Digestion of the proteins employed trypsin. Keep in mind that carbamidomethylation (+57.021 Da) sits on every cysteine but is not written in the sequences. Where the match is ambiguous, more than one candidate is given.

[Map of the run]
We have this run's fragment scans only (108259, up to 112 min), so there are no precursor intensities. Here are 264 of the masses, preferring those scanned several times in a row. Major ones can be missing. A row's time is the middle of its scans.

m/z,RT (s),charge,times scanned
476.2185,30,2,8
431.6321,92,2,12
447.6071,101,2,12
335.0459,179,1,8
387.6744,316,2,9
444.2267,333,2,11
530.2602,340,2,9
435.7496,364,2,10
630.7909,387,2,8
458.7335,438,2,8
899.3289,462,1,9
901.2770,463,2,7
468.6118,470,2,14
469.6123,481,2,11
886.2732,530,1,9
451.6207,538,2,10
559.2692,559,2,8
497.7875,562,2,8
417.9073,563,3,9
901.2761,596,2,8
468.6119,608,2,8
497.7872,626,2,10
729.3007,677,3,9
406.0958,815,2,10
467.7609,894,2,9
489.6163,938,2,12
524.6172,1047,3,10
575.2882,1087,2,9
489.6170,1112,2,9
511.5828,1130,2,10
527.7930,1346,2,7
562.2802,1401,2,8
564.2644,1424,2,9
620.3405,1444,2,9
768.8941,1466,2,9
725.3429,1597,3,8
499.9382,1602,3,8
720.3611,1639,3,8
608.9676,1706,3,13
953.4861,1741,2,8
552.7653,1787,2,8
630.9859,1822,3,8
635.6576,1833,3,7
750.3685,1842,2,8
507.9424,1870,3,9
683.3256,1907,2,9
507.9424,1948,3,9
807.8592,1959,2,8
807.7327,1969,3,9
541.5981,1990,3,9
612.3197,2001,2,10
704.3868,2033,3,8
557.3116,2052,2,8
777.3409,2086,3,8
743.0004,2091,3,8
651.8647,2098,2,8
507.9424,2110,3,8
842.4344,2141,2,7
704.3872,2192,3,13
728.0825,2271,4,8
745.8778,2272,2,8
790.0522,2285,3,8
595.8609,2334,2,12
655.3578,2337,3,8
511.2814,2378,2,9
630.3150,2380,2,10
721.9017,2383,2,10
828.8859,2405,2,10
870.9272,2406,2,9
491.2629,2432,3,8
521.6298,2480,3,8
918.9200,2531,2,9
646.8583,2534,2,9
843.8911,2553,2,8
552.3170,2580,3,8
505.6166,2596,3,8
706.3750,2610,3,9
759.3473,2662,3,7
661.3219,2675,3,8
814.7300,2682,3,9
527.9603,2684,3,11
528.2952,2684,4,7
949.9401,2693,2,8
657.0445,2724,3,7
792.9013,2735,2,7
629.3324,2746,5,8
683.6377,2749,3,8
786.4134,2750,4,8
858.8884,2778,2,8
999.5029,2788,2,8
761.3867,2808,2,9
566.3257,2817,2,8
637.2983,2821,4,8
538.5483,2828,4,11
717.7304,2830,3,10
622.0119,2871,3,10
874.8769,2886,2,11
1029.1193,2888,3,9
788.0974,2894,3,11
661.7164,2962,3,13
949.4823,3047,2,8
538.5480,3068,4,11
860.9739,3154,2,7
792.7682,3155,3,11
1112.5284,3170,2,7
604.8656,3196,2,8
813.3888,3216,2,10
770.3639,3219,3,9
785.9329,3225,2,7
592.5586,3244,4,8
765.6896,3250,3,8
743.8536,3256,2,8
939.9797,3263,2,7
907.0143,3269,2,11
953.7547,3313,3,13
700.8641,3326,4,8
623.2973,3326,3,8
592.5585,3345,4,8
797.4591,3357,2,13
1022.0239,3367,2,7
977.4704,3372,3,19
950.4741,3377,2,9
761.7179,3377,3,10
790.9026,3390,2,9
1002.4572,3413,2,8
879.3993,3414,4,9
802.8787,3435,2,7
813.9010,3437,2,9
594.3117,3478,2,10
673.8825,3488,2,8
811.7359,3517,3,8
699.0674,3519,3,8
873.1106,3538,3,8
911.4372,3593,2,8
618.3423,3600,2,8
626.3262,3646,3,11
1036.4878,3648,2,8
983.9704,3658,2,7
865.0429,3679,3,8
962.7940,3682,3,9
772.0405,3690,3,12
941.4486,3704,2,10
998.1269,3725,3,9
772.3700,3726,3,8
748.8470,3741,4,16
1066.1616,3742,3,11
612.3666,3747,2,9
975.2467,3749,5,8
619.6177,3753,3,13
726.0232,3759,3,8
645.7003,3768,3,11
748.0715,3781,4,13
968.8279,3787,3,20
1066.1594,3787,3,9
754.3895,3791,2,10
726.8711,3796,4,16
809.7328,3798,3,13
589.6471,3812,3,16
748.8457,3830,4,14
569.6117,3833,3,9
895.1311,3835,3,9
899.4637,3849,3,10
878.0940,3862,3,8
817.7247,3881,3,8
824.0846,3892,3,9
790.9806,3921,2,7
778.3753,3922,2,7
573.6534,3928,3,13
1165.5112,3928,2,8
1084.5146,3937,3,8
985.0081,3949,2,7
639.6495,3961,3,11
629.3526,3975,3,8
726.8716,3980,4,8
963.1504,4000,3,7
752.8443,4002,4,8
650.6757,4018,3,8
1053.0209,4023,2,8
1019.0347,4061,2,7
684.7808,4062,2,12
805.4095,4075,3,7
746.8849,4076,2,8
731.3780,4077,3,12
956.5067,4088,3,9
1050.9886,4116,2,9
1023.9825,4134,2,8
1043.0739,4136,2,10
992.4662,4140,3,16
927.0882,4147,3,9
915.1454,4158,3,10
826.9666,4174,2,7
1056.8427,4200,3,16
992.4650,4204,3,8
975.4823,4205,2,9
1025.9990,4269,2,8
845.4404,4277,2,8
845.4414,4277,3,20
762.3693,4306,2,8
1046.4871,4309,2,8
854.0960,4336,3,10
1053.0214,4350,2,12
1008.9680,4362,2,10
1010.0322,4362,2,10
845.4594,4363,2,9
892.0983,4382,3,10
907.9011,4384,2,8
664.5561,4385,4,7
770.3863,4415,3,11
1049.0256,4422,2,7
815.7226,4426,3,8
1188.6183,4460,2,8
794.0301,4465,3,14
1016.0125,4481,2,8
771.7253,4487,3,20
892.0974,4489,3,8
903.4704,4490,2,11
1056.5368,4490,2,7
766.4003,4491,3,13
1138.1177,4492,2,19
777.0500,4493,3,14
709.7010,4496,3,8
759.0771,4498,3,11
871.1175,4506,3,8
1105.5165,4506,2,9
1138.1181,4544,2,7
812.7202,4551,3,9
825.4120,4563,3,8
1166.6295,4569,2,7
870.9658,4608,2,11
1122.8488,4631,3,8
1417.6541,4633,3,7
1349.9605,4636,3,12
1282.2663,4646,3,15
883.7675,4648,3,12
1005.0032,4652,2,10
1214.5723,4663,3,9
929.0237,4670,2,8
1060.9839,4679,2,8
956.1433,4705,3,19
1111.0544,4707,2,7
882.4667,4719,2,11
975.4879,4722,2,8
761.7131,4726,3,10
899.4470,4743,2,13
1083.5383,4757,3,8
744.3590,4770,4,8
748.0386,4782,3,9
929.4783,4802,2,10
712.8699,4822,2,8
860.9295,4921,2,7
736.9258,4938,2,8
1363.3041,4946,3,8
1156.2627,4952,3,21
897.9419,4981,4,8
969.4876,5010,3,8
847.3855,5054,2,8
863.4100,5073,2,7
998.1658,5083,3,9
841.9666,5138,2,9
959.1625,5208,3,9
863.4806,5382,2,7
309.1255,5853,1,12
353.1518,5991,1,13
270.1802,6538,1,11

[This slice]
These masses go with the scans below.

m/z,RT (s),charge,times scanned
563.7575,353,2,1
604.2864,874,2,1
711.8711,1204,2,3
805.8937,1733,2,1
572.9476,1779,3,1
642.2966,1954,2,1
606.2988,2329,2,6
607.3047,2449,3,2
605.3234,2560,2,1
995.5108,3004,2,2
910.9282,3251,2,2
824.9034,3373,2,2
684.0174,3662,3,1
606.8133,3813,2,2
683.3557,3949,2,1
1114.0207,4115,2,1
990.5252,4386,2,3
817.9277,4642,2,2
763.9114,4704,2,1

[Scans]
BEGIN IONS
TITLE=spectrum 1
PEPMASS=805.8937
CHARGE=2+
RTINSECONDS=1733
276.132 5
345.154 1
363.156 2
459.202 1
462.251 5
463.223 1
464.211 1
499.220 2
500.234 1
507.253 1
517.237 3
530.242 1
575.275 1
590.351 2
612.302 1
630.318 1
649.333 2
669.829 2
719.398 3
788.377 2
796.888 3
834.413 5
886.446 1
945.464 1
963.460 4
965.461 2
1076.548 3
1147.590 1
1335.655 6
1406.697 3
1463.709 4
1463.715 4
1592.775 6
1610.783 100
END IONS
Peak identities: y4 = 462.25 | y5 = 590.35 | y6 = 719.40 | y7 = 834.41 | y8 = 963.46 | y9 = 1076.55 | y10 = 1147.59 | y12 = 1335.66 | y13 = 1406.70 | y14 = 1463.72 | b3 = 276.13 | b5 = 464.21 | b11^2+ = 575.28 | y8-18 = 945.46 | b4-18 = 345.15 | b6-18 = 517.24 | b7-18 = 630.32 | prec-18^2+ = 796.89 | prec = 1610.78
Peptide: FGASTALEDEKDLSK
Reliability: 99%

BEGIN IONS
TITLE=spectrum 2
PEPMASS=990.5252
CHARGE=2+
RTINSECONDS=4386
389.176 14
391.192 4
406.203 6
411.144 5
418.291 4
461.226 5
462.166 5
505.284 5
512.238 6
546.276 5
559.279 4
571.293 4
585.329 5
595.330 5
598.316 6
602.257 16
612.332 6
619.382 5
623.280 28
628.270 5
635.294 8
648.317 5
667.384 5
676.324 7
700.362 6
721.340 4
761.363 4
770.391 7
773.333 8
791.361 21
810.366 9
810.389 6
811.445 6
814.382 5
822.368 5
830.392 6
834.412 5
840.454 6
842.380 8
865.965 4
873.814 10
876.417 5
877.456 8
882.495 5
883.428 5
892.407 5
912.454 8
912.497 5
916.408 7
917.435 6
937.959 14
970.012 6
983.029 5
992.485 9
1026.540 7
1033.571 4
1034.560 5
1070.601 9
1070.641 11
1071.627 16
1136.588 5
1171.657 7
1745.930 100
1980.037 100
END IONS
Peak identities: y10 = 1070.60 | y11 = 1171.66 | y16 = 1745.93 | b5 = 623.28 | b7-18 = 791.36 | b8-18 = 892.41 | prec = 1980.04
Peptide: SFPQYSVTPLQNLSSLAK
Reliability: 60%

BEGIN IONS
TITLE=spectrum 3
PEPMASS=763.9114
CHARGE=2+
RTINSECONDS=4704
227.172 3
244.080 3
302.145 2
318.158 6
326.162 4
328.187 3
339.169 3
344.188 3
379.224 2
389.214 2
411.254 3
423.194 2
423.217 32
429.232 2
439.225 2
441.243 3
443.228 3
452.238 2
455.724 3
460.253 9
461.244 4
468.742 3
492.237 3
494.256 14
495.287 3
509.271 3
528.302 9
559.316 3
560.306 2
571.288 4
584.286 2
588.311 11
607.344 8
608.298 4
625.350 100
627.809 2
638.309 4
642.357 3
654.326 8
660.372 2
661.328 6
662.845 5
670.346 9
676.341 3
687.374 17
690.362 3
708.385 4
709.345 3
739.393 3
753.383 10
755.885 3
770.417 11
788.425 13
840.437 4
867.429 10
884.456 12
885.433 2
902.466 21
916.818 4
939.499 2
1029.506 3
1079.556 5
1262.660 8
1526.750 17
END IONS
Peak identities: y3 = 318.16 | y5 = 528.30 | y6 = 625.35 | y7 = 739.39 | y8 = 840.44 | y9 = 939.50 | b3 = 389.21 | b4 = 460.25 | b5 = 588.31 | b6 = 687.37 | b7 = 788.43 | b8 = 902.47 | y6-18 = 607.34 | b4-17 = 443.23 | b5-17 = 571.29 | b6-17 = 670.35 | b7-18 = 770.42 | b8-18 = 884.46 | b8-17 = 885.43 | b10-17 = 1079.56 | PPID internal = 423.22 | PPIDA internal = 494.26
Peptide: QLFAQVTNPPIDAI
Reliability: 99%

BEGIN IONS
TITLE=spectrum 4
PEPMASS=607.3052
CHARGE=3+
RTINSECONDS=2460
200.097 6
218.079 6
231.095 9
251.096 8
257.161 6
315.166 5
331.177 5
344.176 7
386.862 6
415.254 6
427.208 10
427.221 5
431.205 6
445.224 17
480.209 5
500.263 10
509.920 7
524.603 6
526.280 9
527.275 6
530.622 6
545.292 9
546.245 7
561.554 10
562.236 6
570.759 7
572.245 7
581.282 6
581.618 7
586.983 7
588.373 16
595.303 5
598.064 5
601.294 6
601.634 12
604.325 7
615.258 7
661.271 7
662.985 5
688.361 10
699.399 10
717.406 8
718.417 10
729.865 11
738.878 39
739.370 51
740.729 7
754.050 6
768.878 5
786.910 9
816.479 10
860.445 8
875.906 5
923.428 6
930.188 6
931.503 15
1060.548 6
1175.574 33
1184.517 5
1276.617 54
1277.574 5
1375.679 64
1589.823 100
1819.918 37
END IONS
Peak identities: y5 = 588.37 | y6 = 717.41 | y7 = 816.48 | y8 = 931.50 | y9 = 1060.55 | y10 = 1175.57 | y11 = 1276.62 | y12 = 1375.68 | y12^2+ = 688.36 | y13^2+ = 738.88 | y14 = 1589.82 | b2 = 231.10 | b3 = 344.18 | b4 = 445.22 | y6-18 = 699.40 | y13-18^2+ = 729.87 | y14-17^2+ = 786.91 | b4-18 = 427.22 | b5-18 = 526.28 | prec-18^3+ = 601.29 | prec-17^3+ = 601.63 | prec = 1819.92 | ITVT internal = 415.25
Peptide: TEITVTDEDVEAELKK
Reliability: 99%

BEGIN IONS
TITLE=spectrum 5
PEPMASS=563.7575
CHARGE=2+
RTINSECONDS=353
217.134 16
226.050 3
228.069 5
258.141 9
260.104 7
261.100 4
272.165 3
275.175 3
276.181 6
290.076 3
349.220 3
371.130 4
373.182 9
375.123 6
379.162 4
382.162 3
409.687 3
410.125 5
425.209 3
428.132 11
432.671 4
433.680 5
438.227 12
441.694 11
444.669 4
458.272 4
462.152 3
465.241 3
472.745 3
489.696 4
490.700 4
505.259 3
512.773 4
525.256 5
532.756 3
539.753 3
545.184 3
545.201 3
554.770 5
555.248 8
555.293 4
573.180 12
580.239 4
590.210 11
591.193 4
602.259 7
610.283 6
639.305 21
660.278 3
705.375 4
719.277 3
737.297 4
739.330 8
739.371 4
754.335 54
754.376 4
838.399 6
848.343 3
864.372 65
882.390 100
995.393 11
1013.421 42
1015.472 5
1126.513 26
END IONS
Peak identities: y2 = 275.18 | y3 = 438.23 | y4 = 525.26 | y5 = 639.31 | y6 = 754.34 | y7 = 882.39 | y7^2+ = 441.69 | y8 = 1013.42 | b3 = 373.18 | b5 = 602.26 | y2-17 = 258.14 | y6-17 = 737.30 | y7-18 = 864.37 | a2 = 217.13 | prec-17^2+ = 555.25 | prec = 1126.51 | MQ internal = 260.10
Peptide: LMQDNSYQK
Reliability: 99%

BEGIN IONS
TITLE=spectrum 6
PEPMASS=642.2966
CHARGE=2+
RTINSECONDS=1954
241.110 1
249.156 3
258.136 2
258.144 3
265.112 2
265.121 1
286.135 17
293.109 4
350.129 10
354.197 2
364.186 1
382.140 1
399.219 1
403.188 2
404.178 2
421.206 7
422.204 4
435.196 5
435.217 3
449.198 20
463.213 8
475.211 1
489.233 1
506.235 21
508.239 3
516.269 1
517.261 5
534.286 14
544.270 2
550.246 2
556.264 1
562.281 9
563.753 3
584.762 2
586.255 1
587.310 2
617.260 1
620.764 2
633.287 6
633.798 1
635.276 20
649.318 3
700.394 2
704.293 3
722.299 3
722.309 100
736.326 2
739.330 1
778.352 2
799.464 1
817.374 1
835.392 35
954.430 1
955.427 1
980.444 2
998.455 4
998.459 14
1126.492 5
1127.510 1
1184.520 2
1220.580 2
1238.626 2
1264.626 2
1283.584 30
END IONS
Peak identities: y3 = 435.20 | y4 = 506.24 | y5 = 635.28 | y6 = 722.31 | y7 = 835.39 | y8 = 998.46 | y9 = 1127.51 | y10 = 1184.52 | b3 = 286.14 | b4 = 449.20 | b5 = 562.28 | b6 = 649.32 | b7 = 778.35 | b9 = 980.44 | y5-18 = 617.26 | y6-18 = 704.29 | y7-18 = 817.37 | b5-18 = 544.27 | a3 = 258.14 | a4 = 421.21 | a5 = 534.29 | prec-18^2+ = 633.29 | prec-17^2+ = 633.80 | prec = 1283.58 | EY internal = 293.11 | GEY internal = 350.13 | YIS internal = 364.19 | GEYI internal = 463.21
Peptide: VGEYISEAMER
Reliability: 99%

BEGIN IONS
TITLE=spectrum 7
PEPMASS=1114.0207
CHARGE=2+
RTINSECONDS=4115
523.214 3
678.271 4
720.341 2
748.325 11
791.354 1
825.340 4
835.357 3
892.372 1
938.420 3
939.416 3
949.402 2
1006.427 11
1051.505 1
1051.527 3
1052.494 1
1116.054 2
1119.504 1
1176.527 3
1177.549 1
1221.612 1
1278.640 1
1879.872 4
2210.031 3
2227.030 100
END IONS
Peak identities: no assignments
Peptide: not identified

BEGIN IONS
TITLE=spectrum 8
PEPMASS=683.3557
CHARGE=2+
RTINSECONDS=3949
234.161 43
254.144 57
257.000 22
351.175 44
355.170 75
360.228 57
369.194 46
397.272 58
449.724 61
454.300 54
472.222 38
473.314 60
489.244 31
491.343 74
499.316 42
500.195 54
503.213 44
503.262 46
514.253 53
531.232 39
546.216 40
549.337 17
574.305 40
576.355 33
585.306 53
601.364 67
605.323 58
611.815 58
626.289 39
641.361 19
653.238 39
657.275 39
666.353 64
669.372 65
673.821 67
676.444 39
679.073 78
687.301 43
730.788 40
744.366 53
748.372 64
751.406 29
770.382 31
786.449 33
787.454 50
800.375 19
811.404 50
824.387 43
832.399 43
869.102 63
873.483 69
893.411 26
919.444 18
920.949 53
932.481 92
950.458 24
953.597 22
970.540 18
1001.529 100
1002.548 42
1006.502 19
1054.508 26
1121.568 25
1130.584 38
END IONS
Peak identities: y9 = 893.41 | y10 = 1006.50 | b3 = 360.23 | b4 = 473.31 | b5 = 601.36 | b8 = 786.45 | b9 = 873.48 | b10 = 1001.53 | b6-17 = 641.36
Peptide: VLFLQGGASQQFA
Reliability: 99%

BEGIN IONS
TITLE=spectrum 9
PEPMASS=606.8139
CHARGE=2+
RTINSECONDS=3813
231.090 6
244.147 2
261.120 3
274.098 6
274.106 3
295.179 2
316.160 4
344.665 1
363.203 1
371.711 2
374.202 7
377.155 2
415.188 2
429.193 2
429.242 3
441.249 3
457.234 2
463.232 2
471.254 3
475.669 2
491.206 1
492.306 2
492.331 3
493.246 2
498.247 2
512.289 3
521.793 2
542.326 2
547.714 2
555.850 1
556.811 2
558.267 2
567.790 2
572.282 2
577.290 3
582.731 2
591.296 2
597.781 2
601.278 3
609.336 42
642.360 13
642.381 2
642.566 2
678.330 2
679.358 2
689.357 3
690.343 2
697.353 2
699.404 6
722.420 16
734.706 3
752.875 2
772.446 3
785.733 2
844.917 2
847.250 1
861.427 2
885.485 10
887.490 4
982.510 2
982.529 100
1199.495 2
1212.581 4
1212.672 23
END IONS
Peak identities: y3 = 441.25 | y4 = 512.29 | y5 = 609.34 | y6 = 722.42 | y7 = 885.49 | y8 = 982.53 | b4 = 491.21 | PY internal = 261.12 | PAFF internal = 463.23 | PYIP internal = 471.25 | PYIPAF internal = 689.36
Peptide: TEPYIPAFFK
Reliability: 99%

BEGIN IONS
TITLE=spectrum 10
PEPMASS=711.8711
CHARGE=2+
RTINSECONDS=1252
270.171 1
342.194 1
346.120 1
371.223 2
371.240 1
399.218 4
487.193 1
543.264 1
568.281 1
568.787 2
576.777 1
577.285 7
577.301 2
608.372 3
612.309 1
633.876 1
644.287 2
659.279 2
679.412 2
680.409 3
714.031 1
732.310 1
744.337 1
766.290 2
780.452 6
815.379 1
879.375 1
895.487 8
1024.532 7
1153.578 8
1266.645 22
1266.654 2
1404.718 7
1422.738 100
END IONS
Peak identities: y5 = 608.37 | y6 = 679.41 | y7 = 780.45 | y8 = 895.49 | y9 = 1024.53 | y10 = 1153.58 | y10^2+ = 577.29 | y11 = 1266.65 | b4 = 399.22 | b7 = 744.34 | b8 = 815.38 | y10-18^2+ = 568.28 | y10-17^2+ = 568.79 | prec = 1422.74
Peptide: GVIEEDTAYGIKK
Reliability: 99%

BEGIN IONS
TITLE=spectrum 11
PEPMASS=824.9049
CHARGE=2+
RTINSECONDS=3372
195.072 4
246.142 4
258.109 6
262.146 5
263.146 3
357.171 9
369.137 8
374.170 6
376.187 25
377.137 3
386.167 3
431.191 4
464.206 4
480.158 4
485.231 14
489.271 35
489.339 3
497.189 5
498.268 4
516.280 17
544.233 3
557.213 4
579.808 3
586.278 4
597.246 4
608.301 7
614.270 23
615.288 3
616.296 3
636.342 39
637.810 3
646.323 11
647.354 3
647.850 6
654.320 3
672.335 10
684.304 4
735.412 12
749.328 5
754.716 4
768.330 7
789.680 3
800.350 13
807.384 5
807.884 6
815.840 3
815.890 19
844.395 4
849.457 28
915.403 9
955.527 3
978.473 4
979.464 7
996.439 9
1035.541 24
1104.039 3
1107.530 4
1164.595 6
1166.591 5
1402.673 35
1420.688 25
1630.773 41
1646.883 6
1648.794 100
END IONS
Peak identities: y2 = 262.15 | y3 = 376.19 | y4 = 489.27 | y5 = 636.34 | y6 = 735.41 | y7 = 849.46 | y8 = 1035.54 | y9 = 1164.60 | y11 = 1420.69 | b3 = 357.17 | b4 = 485.23 | b5 = 614.27 | b6 = 800.35 | y10-18^2+ = 637.81 | y11-18 = 1402.67 | b5-17 = 597.25 | b8-17 = 996.44 | a5 = 586.28 | prec-18^2+ = 815.89 | prec = 1648.79 | EQQ internal = 386.17
Peptide: VEQQEWNVFLNSR
Reliability: 99%

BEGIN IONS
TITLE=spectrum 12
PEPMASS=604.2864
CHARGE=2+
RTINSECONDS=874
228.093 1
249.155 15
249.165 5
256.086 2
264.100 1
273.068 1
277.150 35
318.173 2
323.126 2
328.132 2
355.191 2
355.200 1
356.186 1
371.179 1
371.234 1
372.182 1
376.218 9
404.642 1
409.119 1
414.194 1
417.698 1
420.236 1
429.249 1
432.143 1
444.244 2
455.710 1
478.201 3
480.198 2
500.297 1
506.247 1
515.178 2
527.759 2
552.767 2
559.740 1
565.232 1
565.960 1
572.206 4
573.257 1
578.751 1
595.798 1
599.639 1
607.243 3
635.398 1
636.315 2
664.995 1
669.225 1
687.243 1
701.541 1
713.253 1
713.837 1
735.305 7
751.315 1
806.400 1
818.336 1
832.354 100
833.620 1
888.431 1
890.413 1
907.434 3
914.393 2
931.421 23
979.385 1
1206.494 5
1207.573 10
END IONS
Peak identities: y3 = 318.17 | y4 = 478.20 | y5 = 607.24 | y6 = 735.31 | y7 = 832.35 | y8 = 931.42 | b2 = 277.15 | b3 = 376.22 | y8-17 = 914.39 | a2 = 249.16 | PQECG internal = 572.21
Peptide: YLVPQECGNK
Reliability: 99%

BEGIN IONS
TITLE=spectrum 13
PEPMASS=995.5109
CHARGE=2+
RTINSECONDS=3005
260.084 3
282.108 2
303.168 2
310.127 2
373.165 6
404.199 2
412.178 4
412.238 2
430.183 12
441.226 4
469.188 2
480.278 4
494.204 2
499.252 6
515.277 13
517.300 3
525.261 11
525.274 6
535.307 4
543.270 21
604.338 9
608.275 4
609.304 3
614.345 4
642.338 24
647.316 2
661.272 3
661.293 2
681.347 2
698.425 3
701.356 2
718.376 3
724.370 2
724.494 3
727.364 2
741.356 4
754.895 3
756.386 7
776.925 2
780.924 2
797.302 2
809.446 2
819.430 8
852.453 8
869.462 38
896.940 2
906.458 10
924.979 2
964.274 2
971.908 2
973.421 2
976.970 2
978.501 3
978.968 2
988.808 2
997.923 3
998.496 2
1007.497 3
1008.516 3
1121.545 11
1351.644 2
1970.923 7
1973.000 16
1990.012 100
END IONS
Peak identities: y2 = 303.17 | y4 = 517.30 | y5 = 604.34 | y6 = 718.38 | y7 = 819.43 | y8 = 906.46 | y9 = 1007.50 | y10 = 1121.55 | y13^2+ = 724.37 | y14^2+ = 780.92 | b3 = 260.08 | b4 = 373.17 | b5 = 430.18 | b6 = 543.27 | b7 = 642.34 | b8 = 756.39 | b9 = 869.46 | y6-17 = 701.36 | y11-17^2+ = 609.30 | b5-18 = 412.18 | b6-18 = 525.26 | b9-17 = 852.45 | a6 = 515.28 | a7 = 614.35
Peptide: DGSIGIVNINTSTNSTIQR
Reliability: 99%

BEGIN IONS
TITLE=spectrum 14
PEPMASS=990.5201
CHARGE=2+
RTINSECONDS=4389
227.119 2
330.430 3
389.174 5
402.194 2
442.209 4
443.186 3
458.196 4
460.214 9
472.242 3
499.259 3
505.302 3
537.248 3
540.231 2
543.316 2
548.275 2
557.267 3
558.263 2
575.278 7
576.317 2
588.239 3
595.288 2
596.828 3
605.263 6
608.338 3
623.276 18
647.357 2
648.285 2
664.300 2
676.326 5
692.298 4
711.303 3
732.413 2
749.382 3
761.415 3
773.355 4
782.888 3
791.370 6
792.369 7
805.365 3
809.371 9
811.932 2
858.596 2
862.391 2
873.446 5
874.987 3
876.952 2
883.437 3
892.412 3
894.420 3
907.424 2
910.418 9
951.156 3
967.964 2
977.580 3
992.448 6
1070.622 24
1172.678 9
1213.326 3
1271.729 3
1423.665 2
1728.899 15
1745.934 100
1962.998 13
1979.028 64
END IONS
Peak identities: y5 = 505.30 | y7 = 732.41 | y10 = 1070.62 | y16 = 1745.93 | b4 = 460.21 | b5 = 623.28 | b7 = 809.37 | b8 = 910.42 | y16-17 = 1728.90 | b4-18 = 442.21 | b4-17 = 443.19 | b5-18 = 605.26 | b6-18 = 692.30 | b7-18 = 791.37 | b7-17 = 792.37 | b8-18 = 892.41 | NLSS internal = 402.19 | PQYSV internal = 575.28 | PQYSVT internal = 676.33
Peptide: SFPQYSVTPLQNLSSLAK
Reliability: 90%

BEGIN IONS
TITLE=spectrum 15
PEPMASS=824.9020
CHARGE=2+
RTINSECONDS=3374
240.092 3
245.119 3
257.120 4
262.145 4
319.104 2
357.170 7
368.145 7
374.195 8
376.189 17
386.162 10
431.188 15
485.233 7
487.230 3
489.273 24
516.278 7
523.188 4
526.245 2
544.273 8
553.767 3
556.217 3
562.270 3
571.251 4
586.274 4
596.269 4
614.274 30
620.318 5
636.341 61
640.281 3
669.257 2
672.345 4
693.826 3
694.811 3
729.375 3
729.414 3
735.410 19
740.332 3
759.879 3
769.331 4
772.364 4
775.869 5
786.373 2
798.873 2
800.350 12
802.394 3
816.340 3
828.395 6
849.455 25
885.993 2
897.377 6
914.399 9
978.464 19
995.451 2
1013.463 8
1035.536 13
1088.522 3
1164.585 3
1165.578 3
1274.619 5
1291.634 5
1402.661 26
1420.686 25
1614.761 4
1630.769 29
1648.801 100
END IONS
The same precursor as scan 11 and at about the same time. The peaks in common include scan 11's y3, y4, y5, y6, y7, y8, y9 and y11.
Peak identities: y2 = 262.15 | y3 = 376.19 | y4 = 489.27 | y5 = 636.34 | y6 = 735.41 | y7 = 849.46 | y8 = 1035.54 | y9 = 1164.59 | y11 = 1420.69 | b3 = 357.17 | b4 = 485.23 | b5 = 614.27 | b6 = 800.35 | b7 = 914.40 | b8 = 1013.46 | y2-17 = 245.12 | y10-18 = 1274.62 | y11-18 = 1402.66 | b5-18 = 596.27 | b7-17 = 897.38 | b8-18 = 995.45 | prec = 1648.80 | EQQ internal = 386.16 | y9 isotope = 1165.58
Peptide: VEQQEWNVFLNSR
Reliability: 99%

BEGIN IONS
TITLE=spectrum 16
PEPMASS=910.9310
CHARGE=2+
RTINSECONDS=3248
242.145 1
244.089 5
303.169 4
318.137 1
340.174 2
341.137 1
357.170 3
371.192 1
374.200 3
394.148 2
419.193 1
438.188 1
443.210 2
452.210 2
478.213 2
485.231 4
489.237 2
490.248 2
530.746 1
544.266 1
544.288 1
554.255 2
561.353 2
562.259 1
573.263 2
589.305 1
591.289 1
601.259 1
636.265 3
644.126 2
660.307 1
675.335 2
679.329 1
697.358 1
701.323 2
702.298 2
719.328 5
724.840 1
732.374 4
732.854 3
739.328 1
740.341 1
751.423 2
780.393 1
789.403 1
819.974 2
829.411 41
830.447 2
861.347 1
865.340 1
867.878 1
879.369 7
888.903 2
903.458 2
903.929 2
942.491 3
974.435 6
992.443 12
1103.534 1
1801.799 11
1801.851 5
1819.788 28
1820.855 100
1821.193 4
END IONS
Peak identities: no assignments
Peptide: unidentified

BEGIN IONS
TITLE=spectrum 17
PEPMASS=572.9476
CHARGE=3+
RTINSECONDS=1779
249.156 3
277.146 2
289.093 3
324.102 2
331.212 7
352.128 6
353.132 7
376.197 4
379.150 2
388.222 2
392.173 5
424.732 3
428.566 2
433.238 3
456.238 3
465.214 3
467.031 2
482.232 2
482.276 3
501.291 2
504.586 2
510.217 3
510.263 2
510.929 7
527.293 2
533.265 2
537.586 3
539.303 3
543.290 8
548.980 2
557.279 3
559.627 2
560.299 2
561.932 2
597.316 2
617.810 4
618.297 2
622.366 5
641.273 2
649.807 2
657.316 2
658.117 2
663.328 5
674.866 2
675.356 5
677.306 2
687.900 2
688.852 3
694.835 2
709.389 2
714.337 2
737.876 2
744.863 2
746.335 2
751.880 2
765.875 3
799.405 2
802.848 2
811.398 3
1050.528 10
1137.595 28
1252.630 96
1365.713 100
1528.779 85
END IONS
Peak identities: y2 = 331.21 | y4 = 543.29 | y6^2+ = 376.20 | y8^2+ = 482.28 | y10 = 1137.60 | y11 = 1252.63 | y12 = 1365.71 | y13 = 1528.78 | y13^3+ = 510.26 | b3 = 352.13 | b4 = 465.21 | y5-17 = 663.33 | y10-18^2+ = 560.30 | y11-18^2+ = 617.81 | y11-17^2+ = 618.30
Peptide: GMYLDSSVIAHPDRR
Reliability: 99%

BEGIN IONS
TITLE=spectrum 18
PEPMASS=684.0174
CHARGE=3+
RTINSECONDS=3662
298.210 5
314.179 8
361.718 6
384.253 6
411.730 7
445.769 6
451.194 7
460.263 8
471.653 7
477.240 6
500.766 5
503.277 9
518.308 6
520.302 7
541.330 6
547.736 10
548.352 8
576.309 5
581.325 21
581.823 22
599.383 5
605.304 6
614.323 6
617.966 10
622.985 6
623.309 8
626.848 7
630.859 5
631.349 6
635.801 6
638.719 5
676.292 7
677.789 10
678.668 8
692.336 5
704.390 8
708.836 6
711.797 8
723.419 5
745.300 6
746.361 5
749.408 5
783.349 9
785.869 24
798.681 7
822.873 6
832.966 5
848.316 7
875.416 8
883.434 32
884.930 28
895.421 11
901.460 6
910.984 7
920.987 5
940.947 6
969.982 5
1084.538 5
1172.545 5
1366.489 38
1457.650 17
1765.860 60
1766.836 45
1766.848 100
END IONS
Peak identities: no assignments
Peptide: none found

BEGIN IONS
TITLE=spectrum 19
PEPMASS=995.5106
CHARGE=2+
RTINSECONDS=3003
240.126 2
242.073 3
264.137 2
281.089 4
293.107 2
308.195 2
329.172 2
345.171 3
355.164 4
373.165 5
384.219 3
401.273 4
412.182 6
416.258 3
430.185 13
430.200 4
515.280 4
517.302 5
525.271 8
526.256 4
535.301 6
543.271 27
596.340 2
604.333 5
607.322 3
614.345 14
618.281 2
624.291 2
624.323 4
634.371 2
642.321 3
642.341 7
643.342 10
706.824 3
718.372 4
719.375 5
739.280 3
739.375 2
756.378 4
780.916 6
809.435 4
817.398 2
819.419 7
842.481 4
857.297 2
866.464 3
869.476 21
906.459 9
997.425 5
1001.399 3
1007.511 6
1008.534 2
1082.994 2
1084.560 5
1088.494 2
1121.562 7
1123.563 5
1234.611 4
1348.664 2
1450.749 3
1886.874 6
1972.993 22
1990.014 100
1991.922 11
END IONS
Same precursor as scan 13 and at about the same time. The peaks in common include that scan's y4, y5, y6, y7, y8, y9, y10 and y14^2+.
Peak identities: y3 = 416.26 | y4 = 517.30 | y5 = 604.33 | y6 = 718.37 | y7 = 819.42 | y8 = 906.46 | y9 = 1007.51 | y10 = 1121.56 | y11 = 1234.61 | y12 = 1348.66 | y14^2+ = 780.92 | y15^2+ = 809.44 | b4 = 373.17 | b5 = 430.20 | b6 = 543.27 | b7 = 642.34 | b8 = 756.38 | b9 = 869.48 | b11 = 1084.56 | b3-18 = 242.07 | b4-18 = 355.16 | b5-18 = 412.18 | b6-18 = 525.27 | b7-18 = 624.32 | b8-17 = 739.38 | a4 = 345.17 | a6 = 515.28 | a7 = 614.35 | prec = 1990.01 | GIVN internal = 384.22
Peptide: DGSIGIVNINTSTNSTIQR
Reliability: 99%

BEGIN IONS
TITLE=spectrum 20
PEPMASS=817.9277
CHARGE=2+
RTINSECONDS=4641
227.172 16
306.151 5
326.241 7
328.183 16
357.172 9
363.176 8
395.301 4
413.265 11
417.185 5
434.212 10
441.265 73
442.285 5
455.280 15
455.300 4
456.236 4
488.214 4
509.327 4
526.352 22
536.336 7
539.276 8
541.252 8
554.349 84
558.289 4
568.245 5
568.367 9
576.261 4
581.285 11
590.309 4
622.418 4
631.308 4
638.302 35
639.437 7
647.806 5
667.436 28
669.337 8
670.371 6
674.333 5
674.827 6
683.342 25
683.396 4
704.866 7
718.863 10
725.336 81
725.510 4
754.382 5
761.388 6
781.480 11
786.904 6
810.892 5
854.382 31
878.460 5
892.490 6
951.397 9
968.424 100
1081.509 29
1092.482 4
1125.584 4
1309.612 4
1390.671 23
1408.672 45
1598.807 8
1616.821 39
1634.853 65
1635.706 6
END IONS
Peak identities: y3 = 363.18 | y4 = 434.21 | y5 = 581.29 | y6 = 638.30 | y7 = 725.34 | y8 = 854.38 | y9 = 968.42 | y10 = 1081.51 | y10^2+ = 541.25 | y12 = 1309.61 | y13 = 1408.67 | y14^2+ = 761.39 | b2 = 227.17 | b3 = 326.24 | b4 = 441.27 | b5 = 554.35 | b6 = 667.44 | b7 = 781.48 | y4-17 = 417.19 | y9-17 = 951.40 | y13-18 = 1390.67 | b5-18 = 536.34 | b8-18 = 892.49 | a6 = 639.44 | prec = 1634.85 | IVD internal = 328.18 | INE internal = 357.17
Peptide: LIVDLINESGFAGMR
Reliability: 99%

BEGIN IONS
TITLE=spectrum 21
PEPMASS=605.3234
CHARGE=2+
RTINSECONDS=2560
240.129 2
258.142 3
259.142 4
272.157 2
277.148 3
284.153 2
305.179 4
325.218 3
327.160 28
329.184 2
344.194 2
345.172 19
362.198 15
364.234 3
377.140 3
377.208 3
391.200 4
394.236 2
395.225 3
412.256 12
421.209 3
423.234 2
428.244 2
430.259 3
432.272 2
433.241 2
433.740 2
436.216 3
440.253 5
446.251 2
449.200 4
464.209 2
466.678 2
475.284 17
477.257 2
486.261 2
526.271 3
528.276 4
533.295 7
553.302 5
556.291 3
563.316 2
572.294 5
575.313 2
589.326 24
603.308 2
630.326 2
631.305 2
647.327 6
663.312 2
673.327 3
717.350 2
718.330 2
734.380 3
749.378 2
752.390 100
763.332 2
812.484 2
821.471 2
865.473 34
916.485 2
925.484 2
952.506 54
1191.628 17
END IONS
Peak identities: y3 = 305.18 | y4 = 362.20 | y5 = 475.28 | y6 = 589.33 | y7 = 752.39 | y8 = 865.47 | y8^2+ = 433.24 | y9 = 952.51 | y10^2+ = 533.30 | b3 = 258.14 | b4 = 345.17 | y4-18 = 344.19 | y6-17 = 572.29 | y7-18 = 734.38 | y11-17^2+ = 553.30 | b3-18 = 240.13 | b4-18 = 327.16 | b5-18 = 440.25 | b6-18 = 603.31 | b7-18 = 717.35 | b7-17 = 718.33 | LGT internal = 272.16 | y8^2+ isotope = 433.74
Peptide: SGLSIYNLGTGK
Reliability: 99%

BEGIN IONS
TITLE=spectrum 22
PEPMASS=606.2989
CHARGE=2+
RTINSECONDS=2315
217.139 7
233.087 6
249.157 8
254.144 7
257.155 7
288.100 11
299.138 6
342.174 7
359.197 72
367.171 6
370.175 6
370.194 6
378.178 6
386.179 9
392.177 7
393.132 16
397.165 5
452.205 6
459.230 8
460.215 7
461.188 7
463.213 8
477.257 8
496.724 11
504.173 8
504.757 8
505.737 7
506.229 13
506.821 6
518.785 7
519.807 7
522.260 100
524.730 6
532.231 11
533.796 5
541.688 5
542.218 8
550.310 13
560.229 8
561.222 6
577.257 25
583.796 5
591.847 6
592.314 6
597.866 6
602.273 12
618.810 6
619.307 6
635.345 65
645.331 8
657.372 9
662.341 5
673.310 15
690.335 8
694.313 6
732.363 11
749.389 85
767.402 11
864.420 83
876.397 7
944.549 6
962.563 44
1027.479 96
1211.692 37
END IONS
Peak identities: y3 = 359.20 | y4 = 522.26 | y5 = 635.35 | y6 = 749.39 | y7 = 864.42 | y8 = 1027.48 | b4 = 463.21 | b5 = 577.26 | b6 = 690.34 | y3-17 = 342.17 | y6-17 = 732.36 | y8-17^2+ = 505.74 | b5-17 = 560.23 | b6-17 = 673.31 | a6 = 662.34 | LYD internal = 392.18
Peptide: ALYDNLYPSR
Reliability: 99%

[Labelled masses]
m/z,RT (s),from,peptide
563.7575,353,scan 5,LMQDNSYQK
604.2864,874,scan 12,YLVPQECGNK
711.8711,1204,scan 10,GVIEEDTAYGIKK
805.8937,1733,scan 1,FGASTALEDEKDLSK
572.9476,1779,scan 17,GMYLDSSVIAHPDRR
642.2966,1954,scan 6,VGEYISEAMER
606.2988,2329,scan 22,ALYDNLYPSR
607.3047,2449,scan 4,TEITVTDEDVEAELKK
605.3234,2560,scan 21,SGLSIYNLGTGK
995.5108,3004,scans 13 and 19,DGSIGIVNINTSTNSTIQR
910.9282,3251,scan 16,unlabelled
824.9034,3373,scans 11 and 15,VEQQEWNVFLNSR
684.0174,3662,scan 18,unlabelled
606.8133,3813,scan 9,TEPYIPAFFK
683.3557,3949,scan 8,VLFLQGGASQQFA
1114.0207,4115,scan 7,unlabelled
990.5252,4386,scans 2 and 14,SFPQYSVTPLQNLSSLAK
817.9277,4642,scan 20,LIVDLINESGFAGMR
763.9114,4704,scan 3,QLFAQVTNPPIDAI